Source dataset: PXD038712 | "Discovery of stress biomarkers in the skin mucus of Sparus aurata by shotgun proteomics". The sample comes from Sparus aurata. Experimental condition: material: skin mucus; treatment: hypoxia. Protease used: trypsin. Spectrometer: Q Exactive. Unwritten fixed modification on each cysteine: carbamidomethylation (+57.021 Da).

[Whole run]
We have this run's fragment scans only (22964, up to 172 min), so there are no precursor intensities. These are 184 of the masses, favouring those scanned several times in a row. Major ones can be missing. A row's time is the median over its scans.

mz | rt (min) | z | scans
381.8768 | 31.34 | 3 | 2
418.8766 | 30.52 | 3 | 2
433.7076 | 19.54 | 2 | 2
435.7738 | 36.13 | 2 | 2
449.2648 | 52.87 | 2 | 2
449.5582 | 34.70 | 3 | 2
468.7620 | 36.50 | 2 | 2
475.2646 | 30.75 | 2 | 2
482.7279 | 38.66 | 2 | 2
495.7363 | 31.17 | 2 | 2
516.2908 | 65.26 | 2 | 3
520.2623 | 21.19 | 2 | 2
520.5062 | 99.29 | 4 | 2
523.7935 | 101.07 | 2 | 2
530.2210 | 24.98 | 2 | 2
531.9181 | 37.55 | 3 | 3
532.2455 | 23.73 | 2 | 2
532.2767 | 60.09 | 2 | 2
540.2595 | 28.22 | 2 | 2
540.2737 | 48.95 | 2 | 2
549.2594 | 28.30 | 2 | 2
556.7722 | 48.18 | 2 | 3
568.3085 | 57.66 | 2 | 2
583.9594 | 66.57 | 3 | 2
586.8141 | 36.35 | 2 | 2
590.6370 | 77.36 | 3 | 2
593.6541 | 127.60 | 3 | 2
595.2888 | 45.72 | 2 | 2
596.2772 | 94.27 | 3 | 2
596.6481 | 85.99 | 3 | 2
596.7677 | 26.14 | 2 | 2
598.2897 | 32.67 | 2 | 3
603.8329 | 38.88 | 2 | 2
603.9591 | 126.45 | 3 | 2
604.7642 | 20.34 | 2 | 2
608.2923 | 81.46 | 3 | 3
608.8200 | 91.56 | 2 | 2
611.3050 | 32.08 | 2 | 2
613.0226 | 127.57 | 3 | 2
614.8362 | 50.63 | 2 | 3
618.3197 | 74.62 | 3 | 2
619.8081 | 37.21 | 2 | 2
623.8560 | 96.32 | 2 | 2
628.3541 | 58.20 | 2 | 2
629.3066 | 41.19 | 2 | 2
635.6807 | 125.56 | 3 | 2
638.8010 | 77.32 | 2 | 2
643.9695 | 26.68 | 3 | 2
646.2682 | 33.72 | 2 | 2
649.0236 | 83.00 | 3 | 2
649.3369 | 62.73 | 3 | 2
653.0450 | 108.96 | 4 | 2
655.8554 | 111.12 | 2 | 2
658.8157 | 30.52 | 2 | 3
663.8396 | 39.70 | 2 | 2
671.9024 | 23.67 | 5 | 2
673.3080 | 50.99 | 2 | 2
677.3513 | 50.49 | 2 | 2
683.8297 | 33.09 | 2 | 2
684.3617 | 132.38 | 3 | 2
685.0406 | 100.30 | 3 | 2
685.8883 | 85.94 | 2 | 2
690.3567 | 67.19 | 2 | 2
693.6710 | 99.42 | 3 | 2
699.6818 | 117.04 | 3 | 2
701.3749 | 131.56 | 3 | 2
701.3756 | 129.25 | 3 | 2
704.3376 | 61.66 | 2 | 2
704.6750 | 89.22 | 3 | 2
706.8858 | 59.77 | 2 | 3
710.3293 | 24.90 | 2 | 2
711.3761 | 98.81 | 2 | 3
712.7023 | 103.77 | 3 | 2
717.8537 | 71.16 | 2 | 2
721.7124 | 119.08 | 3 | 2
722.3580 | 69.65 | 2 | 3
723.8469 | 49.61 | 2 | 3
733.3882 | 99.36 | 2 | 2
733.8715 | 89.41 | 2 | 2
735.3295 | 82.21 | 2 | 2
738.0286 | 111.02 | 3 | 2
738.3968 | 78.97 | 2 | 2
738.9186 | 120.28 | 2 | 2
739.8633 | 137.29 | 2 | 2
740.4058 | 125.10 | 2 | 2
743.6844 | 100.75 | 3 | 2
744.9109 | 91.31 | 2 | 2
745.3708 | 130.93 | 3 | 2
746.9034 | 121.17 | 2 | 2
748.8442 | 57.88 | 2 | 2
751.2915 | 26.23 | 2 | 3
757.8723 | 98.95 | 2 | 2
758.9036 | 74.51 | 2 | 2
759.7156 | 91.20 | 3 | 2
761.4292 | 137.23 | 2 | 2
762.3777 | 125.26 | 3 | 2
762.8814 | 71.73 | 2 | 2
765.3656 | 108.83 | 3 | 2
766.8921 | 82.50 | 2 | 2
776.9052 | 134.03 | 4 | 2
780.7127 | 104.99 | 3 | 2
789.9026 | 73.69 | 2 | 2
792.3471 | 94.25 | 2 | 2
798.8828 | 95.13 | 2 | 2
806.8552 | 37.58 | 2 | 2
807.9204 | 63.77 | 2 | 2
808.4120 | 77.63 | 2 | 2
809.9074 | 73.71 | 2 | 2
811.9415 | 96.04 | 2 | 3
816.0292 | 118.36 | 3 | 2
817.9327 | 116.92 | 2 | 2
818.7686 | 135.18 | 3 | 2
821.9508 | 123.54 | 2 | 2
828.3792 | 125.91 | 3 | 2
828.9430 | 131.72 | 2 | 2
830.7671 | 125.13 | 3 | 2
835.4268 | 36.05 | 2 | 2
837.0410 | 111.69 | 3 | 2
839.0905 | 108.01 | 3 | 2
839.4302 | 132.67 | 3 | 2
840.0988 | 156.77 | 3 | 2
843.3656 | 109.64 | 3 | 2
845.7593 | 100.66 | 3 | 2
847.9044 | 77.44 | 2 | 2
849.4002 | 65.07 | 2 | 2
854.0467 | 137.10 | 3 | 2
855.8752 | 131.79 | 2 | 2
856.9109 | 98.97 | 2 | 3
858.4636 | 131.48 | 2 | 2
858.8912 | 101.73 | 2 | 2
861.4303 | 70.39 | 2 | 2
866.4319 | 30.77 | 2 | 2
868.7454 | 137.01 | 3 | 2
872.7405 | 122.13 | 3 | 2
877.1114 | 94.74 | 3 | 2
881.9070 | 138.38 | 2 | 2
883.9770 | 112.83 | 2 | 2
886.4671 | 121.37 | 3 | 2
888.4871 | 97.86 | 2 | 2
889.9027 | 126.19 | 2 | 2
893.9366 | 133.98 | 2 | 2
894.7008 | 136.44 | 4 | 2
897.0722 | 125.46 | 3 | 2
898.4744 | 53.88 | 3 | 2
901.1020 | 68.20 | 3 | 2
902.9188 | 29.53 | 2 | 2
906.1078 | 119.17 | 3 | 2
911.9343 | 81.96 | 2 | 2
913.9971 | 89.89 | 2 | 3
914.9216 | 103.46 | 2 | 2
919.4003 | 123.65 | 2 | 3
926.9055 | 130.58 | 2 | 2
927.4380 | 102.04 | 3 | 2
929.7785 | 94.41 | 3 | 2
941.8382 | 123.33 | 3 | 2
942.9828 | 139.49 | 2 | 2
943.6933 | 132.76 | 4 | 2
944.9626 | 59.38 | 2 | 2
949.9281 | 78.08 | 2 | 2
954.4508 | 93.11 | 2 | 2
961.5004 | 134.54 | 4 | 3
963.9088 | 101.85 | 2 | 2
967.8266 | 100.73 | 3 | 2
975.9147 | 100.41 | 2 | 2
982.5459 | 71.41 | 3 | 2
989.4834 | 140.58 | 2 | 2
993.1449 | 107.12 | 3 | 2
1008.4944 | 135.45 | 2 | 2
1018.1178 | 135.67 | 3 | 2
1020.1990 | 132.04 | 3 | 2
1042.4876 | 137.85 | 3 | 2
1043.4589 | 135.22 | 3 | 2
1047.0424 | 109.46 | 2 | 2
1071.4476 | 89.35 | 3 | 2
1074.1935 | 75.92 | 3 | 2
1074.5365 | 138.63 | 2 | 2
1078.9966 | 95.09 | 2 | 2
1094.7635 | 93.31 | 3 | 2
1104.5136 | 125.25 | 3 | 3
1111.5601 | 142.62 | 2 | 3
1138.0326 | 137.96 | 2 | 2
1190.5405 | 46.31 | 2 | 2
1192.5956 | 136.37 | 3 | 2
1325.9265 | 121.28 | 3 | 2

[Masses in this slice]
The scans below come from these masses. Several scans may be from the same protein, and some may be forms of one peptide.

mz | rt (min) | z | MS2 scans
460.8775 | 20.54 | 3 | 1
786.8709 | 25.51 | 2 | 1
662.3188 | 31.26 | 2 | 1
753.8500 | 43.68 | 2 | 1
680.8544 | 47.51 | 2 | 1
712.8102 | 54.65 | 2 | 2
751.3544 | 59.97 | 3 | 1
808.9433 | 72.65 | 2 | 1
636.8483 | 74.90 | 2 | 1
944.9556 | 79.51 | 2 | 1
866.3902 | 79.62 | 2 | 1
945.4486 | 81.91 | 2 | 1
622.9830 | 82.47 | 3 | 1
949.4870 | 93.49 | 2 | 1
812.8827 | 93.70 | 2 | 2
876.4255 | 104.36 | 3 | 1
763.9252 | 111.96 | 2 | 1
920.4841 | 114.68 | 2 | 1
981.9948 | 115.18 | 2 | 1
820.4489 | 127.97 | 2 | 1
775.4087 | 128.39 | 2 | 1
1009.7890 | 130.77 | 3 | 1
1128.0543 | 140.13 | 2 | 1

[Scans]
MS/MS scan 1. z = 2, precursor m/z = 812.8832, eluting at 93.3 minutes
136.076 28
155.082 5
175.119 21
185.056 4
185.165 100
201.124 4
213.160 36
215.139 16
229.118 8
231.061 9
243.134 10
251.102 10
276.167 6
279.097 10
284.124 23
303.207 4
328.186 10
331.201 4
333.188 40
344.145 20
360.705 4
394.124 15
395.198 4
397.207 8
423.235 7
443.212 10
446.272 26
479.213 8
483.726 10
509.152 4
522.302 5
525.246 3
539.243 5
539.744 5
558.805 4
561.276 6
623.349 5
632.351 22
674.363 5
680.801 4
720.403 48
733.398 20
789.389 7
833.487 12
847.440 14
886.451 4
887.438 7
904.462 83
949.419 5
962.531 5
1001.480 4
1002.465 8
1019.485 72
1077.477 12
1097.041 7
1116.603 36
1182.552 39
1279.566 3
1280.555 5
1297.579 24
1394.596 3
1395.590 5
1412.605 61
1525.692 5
Peak labels: -
Rank 1: not identified

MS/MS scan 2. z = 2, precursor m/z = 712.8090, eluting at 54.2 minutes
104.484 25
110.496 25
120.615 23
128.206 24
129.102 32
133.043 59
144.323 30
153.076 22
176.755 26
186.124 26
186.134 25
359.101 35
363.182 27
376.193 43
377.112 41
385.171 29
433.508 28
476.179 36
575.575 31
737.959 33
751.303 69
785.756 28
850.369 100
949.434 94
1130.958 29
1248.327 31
Peak labels: 376.193 = y3 | 751.303 = y6 | 850.369 = y7 | 949.434 = y8 | 377.112 = b3 | 476.179 = b4 | 359.101 = b3-H2O | 133.043 = C(cam) immonium
Rank 1: DTCVVVEMDNSR, highly likely

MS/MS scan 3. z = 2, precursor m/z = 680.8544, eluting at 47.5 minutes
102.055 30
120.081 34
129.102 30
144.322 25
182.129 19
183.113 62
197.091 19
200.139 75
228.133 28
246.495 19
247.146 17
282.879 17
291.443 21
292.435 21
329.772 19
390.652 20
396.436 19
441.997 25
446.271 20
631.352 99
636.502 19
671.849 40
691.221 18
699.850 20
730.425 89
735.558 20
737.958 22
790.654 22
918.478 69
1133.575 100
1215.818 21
Peak labels: 446.271 = y4 | 631.352 = y6 | 730.425 = y7 | 918.478 = y9 | 1133.575 = y11 | 228.133 = b2 | 200.139 = a2 | 671.849 = precursor-H2O²⁺
Rank 1: QVSQGMVGQLASR, highly likely

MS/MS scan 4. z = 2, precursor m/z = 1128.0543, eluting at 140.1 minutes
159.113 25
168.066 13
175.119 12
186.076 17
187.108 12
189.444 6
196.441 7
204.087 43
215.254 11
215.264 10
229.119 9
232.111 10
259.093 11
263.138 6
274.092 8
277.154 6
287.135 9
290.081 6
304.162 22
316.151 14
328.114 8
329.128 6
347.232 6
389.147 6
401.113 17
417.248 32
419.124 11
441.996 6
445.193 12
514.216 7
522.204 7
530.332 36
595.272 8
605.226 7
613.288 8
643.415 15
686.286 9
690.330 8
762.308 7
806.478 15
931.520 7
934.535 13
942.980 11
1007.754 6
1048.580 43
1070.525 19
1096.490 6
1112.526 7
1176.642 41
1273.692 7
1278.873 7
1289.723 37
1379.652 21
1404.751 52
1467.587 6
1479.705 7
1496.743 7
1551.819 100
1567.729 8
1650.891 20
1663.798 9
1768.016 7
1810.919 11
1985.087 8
Peak labels: 175.119 = y1 | 304.162 = y2 | 417.248 = y3 | 530.332 = y4 | 643.415 = y5 | 806.478 = y6 | 934.535 = y7 | 1048.580 = y8 | 1176.642 = y9 | 1289.723 = y10 | 1404.751 = y11 | 1551.819 = y12 | 1650.891 = y13 | 1810.919 = y14 | 187.108 = b2 | 316.151 = b3 | 445.193 = b4 | 605.226 = b5 | 287.135 = y2-NH3 | 686.286 = b6-H2O | 159.113 = a2 | 229.119 = VE internal | 259.093 = EE internal | 277.154 = YI internal | 290.081 = EC internal | 389.147 = ECV internal | 401.113 = EEC-H2O internal | 419.124 = EEC internal | 522.204 = CVFD internal
Rank 1: SVEECVFDLQNQYILLER, almost certain

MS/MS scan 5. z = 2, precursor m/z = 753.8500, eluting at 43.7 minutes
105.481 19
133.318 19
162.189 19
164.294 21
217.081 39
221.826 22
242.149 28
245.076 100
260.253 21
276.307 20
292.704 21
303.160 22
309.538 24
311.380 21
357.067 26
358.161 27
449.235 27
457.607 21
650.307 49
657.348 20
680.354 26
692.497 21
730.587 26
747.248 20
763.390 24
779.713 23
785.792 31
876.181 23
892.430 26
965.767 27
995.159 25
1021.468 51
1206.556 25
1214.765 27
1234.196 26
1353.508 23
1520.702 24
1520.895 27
Peak labels: 449.235 = y4 | 650.307 = y6 | 763.390 = y7 | 892.430 = y8 | 1021.468 = y9 | 245.076 = b2 | 358.161 = b3 | 217.081 = a2
Rank 1: DELQEEINSSNTK, almost certain

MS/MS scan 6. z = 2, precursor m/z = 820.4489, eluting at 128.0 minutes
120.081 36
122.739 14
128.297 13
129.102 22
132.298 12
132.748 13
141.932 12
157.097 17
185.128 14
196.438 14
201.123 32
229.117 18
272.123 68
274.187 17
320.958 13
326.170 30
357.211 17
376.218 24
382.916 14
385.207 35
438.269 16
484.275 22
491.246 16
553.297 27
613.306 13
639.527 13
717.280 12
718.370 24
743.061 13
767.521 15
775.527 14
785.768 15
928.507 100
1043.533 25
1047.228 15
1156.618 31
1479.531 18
Peak labels: 376.218 = y3 | 491.246 = y4 | 718.370 = y7 | 928.507 = y9 | 1043.533 = y10 | 1156.618 = y11 | 157.097 = b2 | 272.123 = b3 | 385.207 = b4 | 484.275 = b5 | 129.102 = a2 | 357.211 = a4 | 201.123 = DI-CO internal | 229.117 = DI internal | 326.170 = LDP internal | 438.269 = PLGGL internal | 553.297 = PLGGLD internal
Rank 1: GVDIVLDPLGGLDTQK, almost certain

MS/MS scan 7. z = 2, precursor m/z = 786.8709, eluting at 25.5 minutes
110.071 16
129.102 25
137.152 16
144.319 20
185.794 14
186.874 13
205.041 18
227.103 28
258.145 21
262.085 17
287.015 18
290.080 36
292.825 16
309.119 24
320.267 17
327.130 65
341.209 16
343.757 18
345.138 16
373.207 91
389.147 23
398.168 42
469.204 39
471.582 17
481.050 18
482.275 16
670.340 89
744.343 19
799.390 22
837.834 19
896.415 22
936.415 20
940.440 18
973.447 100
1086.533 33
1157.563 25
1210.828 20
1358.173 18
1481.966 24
Peak labels: 373.207 = y3 | 670.340 = y6 | 799.390 = y7 | 973.447 = y9 | 1086.533 = y10 | 1157.563 = y11 | 345.138 = b3 | 129.102 = y1-H2O | 258.145 = y2-H2O | 327.130 = b3-H2O | 398.168 = b4-H2O | 469.204 = b5-H2O | 227.103 = EP internal
Rank 1: ESQAAISSEPAEPEK, almost certain

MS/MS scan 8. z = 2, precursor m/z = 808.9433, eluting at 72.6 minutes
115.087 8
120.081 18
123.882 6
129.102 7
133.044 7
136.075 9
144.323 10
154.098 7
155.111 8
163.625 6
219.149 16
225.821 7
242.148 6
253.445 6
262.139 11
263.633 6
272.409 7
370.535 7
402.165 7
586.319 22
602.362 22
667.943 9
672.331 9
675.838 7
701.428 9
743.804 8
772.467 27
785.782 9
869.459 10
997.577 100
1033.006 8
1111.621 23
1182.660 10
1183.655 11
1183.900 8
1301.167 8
Peak labels: 602.362 = y5 | 701.428 = y6 | 772.467 = y7 | 997.577 = y9 | 1111.621 = y10 | 1182.660 = y11 | 219.149 = a2 | 242.148 = LQ internal | 120.081 = F immonium | 1183.655 = y11 M+1
Rank 1: VFSTANPQAVSVLQR, highly likely

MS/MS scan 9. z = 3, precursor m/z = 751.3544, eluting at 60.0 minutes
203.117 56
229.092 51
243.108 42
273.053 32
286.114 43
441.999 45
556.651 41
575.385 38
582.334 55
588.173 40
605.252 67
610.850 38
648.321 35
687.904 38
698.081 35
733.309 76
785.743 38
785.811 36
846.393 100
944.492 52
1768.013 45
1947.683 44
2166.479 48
Peak labels: 605.252 = y5 | 733.309 = y6 | 846.393 = y7 | 229.092 = b2 | 286.114 = b3
Rank 1: NNGLLAHESEVNQLQEEGDR, highly likely

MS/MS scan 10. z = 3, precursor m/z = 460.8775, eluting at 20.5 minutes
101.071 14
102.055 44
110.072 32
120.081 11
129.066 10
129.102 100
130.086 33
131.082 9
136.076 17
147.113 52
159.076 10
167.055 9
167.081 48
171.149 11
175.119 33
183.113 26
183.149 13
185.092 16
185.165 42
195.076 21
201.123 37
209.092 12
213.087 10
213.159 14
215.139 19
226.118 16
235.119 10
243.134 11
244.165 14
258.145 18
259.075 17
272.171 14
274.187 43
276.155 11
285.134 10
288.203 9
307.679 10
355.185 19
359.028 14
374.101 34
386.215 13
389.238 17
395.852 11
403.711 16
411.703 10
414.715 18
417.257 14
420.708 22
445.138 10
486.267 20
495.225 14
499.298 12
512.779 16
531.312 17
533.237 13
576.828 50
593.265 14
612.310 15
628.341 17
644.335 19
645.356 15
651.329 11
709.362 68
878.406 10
Peak labels: 147.113 = y1 | 878.406 = y7 | 129.102 = y1-H2O | 130.086 = y1-NH3 | 495.225 = y8-H2O²⁺ | 102.055 = a1
Rank 1: EMLEEEEESKK, about even

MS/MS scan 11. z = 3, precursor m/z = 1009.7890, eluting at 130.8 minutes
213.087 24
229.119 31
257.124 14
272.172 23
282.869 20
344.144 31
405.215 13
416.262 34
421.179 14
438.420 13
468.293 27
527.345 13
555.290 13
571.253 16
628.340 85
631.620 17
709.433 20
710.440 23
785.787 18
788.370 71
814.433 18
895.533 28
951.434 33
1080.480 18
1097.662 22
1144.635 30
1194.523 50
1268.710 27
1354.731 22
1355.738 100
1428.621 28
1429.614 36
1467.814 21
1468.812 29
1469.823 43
Peak labels: 416.262 = y3 | 628.340 = y5 | 788.370 = y6 | 951.434 = y7 | 1080.480 = y8 | 1194.523 = y9 | 1428.621 = y11 | 229.119 = b2 | 344.144 = b3 | 1429.614 = y11 M+1
Rank 1: DLDLTEQACSPLQQSFNEYCPDIQR, highly likely
Likely interfering peptide: GSLSGFISGDTVSVAGLPVPR (2+), giving 272.172 = y2 | 468.293 = y4 | 709.433 = y7 | 895.533 = y9 | 1354.731 = y14 | 1467.814 = y15

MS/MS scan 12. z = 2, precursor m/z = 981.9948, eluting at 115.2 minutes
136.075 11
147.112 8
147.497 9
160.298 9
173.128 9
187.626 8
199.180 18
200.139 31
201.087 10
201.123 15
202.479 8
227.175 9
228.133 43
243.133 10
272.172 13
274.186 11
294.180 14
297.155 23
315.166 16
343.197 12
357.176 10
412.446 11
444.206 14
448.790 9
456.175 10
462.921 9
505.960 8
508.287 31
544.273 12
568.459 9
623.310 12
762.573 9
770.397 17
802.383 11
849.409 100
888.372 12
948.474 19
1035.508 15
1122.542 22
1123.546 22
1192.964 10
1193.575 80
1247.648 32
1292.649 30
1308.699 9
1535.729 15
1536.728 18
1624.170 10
Peak labels: 508.287 = y4 | 623.310 = y5 | 849.409 = y7 | 948.474 = y8 | 1035.508 = y9 | 1122.542 = y10 | 1193.575 = y11 | 1292.649 = y12 | 1535.729 = y14 | 228.133 = b2 | 315.166 = b3 | 770.397 = b7 | 297.155 = b3-H2O | 200.139 = a2 | 173.128 = IS-CO internal | 201.123 = IS internal | 357.176 = LDQ internal | 444.206 = SLDQ internal | 136.075 = Y immonium | 1123.546 = y10 M+1 | 1536.728 = y14 M+1
Rank 1: NISLDQVASSVPEDYIGR, almost certain

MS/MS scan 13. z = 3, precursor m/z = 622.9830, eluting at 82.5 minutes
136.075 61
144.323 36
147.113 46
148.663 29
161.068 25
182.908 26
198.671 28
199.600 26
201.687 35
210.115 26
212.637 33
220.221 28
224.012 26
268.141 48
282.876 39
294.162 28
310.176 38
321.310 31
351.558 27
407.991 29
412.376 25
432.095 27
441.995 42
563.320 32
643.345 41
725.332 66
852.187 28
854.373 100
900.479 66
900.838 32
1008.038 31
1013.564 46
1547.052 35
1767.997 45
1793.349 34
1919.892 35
Peak labels: 147.113 = y1 | 310.176 = y2 | 643.345 = y5 | 900.479 = y8 | 1013.564 = y9 | 725.332 = b6 | 854.373 = b7 | 268.141 = b2-NH3 | 136.075 = Y immonium
Rank 1: QRPNNDELSGLYGLYK, highly likely

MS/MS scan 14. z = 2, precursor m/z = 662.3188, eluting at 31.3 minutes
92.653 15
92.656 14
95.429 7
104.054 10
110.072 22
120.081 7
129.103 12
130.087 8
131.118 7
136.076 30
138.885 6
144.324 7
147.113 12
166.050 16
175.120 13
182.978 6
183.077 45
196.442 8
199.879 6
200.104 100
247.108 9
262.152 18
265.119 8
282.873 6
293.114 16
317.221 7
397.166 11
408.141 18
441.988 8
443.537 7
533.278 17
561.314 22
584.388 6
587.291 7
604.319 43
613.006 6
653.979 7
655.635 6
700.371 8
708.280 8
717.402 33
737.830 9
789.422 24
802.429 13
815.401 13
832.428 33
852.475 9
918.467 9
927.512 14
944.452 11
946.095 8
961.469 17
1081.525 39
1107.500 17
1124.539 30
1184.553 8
Peak labels: 175.120 = y1 | 262.152 = y2 | 533.278 = y4 | 604.319 = y5 | 717.402 = y6 | 832.428 = y7 | 961.469 = y8 | 1124.539 = y9 | 200.104 = b2 | 587.291 = y5-NH3 | 700.371 = y6-NH3 | 815.401 = y7-NH3 | 944.452 = y8-NH3 | 1107.500 = y9-NH3 | 183.077 = b2-NH3 | 265.119 = YE-CO internal | 293.114 = YE internal | 408.141 = YED internal | 136.076 = Y immonium
Rank 1: AQYEDIANR(+0.98)SR, almost certain

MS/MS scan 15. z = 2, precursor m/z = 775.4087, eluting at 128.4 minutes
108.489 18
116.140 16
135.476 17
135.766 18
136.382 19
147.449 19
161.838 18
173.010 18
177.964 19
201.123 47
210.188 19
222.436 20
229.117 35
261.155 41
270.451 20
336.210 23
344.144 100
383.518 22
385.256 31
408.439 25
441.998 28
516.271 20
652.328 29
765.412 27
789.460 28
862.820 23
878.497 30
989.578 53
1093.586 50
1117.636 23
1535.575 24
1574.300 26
Peak labels: 261.155 = y2 | 652.328 = y5 | 765.412 = y6 | 878.497 = y7 | 1093.586 = y9 | 229.117 = b2 | 344.144 = b3 | 201.123 = a2
Rank 1: IDDINTLIDLYNK, almost certain

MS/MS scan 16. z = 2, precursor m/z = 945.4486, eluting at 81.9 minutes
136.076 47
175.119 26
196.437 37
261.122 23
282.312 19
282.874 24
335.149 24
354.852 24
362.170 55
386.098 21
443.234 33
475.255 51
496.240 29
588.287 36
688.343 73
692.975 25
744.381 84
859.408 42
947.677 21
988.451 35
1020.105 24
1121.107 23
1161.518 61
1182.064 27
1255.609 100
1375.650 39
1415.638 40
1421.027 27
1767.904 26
Peak labels: 175.119 = y1 | 588.287 = y5 | 744.381 = y7 | 859.408 = y8 | 988.451 = y9 | 1255.609 = y12 | 1415.638 = y13 | 362.170 = b3 | 475.255 = b4 | 261.122 = PY internal | 136.076 = Y immonium
Rank 1: TPYLCPAVEN(+0.98)GVPVCGR, almost certain

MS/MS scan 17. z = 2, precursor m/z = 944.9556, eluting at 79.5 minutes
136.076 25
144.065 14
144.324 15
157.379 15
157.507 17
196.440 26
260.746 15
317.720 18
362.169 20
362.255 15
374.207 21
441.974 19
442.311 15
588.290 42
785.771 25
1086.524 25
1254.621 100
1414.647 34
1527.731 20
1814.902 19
Relative to scan 16, this peptide measures about 0.99 Da lighter. Shared peaks include scan 16's b3 and y5. Shifted by that mass: scan 16's y12 to 1254.621, y13 to 1414.647.
Peak labels: 588.290 = y5 | 1086.524 = y10 | 1254.621 = y12 | 1414.647 = y13 | 1527.731 = y14 | 362.169 = b3 | 374.207 = PYL internal | 136.076 = Y immonium
Rank 1: TPYLCPAVENGVPVCGR, highly likely

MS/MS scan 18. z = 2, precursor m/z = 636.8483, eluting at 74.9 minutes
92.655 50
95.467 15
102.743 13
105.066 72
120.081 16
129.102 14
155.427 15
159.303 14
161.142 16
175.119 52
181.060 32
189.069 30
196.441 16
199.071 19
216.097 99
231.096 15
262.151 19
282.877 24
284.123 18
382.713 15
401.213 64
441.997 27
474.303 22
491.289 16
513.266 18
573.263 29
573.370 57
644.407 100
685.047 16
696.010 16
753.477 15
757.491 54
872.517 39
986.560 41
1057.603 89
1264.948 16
Peak labels: 175.119 = y1 | 262.151 = y2 | 474.303 = y4 | 573.370 = y5 | 644.407 = y6 | 757.491 = y7 | 872.517 = y8 | 986.560 = y9 | 1057.603 = y10 | 216.097 = b2 | 199.071 = b2-NH3
Rank 1: SQANDLAVLVSR, almost certain

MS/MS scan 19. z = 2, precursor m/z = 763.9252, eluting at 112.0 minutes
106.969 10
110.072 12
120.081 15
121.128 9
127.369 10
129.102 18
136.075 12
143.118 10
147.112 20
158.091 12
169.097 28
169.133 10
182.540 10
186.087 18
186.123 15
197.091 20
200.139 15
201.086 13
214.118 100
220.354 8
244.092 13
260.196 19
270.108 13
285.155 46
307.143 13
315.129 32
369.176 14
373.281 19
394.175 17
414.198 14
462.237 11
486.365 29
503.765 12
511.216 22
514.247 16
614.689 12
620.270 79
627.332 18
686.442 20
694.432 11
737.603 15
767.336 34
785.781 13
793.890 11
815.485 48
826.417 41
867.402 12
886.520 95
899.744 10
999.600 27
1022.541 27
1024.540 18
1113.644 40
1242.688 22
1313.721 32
Peak labels: 147.112 = y1 | 260.196 = y2 | 373.281 = y3 | 486.365 = y4 | 686.442 = y6 | 815.485 = y7 | 886.520 = y8 | 999.600 = y9 | 1113.644 = y10 | 1242.688 = y11 | 1313.721 = y12 | 214.118 = b2 | 285.155 = b3 | 414.198 = b4 | 129.102 = y1-H2O | 197.091 = b2-NH3 | 511.216 = b5-NH3 | 186.123 = a2 | 158.091 = NA-CO internal | 186.087 = NA internal | 201.086 = AE internal | 244.092 = EN internal | 315.129 = NAE internal
Rank 1: VNAENLAEAELLLK, almost certain

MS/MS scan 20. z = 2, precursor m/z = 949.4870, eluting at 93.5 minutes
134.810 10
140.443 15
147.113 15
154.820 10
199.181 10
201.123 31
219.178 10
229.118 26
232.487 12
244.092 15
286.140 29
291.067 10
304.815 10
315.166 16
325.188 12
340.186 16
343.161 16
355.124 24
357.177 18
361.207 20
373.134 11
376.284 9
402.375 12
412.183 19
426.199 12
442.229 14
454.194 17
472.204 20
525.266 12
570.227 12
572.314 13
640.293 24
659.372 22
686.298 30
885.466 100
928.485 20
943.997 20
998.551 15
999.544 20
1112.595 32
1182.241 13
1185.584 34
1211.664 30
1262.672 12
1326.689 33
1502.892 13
Peak labels: -
Rank 1: no reliable match

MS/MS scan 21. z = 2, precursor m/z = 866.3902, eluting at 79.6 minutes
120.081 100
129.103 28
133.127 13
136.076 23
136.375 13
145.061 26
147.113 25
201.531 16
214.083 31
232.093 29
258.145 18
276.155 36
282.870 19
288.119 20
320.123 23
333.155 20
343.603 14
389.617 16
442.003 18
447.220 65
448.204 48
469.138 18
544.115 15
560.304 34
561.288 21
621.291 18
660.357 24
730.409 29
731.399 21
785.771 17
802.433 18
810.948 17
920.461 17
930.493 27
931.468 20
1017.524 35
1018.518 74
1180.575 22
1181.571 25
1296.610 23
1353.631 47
Peak labels: -
Rank 1: unassigned

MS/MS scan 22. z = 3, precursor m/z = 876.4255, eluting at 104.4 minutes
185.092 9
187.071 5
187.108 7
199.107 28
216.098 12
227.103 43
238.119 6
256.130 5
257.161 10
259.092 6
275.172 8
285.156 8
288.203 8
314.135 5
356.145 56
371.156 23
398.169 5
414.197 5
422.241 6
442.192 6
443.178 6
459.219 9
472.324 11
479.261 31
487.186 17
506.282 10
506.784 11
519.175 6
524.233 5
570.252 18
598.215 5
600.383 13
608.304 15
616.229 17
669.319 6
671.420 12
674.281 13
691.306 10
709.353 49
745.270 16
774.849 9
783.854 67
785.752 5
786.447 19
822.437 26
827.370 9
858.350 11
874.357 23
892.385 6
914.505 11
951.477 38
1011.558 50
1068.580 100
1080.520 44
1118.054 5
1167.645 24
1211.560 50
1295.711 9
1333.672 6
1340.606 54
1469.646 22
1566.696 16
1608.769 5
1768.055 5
Peak labels: -
Rank 1: not identified

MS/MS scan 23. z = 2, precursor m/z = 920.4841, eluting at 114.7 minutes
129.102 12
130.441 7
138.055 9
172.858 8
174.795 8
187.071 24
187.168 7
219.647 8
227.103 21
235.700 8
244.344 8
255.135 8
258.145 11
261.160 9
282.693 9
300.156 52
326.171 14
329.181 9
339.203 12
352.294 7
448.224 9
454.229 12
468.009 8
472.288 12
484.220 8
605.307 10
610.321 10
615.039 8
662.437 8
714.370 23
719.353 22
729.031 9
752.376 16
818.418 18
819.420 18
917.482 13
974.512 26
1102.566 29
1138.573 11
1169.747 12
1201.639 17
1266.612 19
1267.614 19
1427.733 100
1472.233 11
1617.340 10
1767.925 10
Peak labels: -
Rank 1: unassigned

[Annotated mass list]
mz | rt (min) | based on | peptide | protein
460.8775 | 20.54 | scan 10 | EMLEEEEESKK (uncertain) | MYH9, if the peptide is right
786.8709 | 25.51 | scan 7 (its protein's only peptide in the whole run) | ESQAAISSEPAEPEK | CCDC9 (rests on one peptide)
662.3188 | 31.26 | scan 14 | AQYEDIANR(+0.98)SR | Keratin, type II cytoskeletal 8-like (A0A671XHD7) (or a close relative)
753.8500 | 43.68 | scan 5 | DELQEEINSSNTK | MYH9
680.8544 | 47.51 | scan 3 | QVSQGMVGQLASR | RUVBL2
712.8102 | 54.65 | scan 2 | DTCVVVEMDNSR | Keratin, type II cytoskeletal 8-like (A0A671XHD7) (or a close relative)
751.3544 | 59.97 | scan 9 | NNGLLAHESEVNQLQEEGDR | Envoplakin-like (A0A671U1Y1)
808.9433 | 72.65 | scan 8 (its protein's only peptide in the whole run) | VFSTANPQAVSVLQR | MAPK12 (rests on one peptide)
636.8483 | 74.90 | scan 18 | SQANDLAVLVSR | Envoplakin-like (A0A671U1Y1)
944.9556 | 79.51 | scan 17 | TPYLCPAVENGVPVCGR | trypsin (A0A671UGD5)
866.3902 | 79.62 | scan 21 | no label | -
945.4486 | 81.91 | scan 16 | TPYLCPAVEN(+0.98)GVPVCGR | trypsin (A0A671UGD5)
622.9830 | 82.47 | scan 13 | QRPNNDELSGLYGLYK | Diazepam binding inhibitor, acyl-CoA binding protein (A0A671YYQ8)
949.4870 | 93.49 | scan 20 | no label | -
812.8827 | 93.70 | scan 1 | no label | -
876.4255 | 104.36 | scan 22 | no label | -
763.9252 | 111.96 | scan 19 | VNAENLAEAELLLK | Envoplakin-like (A0A671U1Y1)
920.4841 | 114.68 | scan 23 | no label | -
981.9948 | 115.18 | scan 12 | NISLDQVASSVPEDYIGR | LLGL2
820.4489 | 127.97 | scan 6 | GVDIVLDPLGGLDTQK | VAT1
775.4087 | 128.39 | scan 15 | IDDINTLIDLYNK | Envoplakin-like (A0A671U1Y1)
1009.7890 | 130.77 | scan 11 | DLDLTEQACSPLQQSFNEYCPDIQR | Envoplakin-like (A0A671U1Y1)
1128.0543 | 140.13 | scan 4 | SVEECVFDLQNQYILLER | Envoplakin-like (A0A671U1Y1)

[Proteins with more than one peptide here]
- Scans 2 and 14: 2 peptides of Keratin, type II cytoskeletal 8-like (LOC115583920, A0A671XHD7). These scans cover residues 310-321 and 334-344 of its 613 residues.
- Scans 4, 9, 11, 15, 18 and 19: 6 peptides of Envoplakin-like (LOC115575925, A0A671U1Y1). These scans cover residues 13-24, 61-74, 254-273, 593-605, 671-695 and 1329-1346 of its 2057 residues.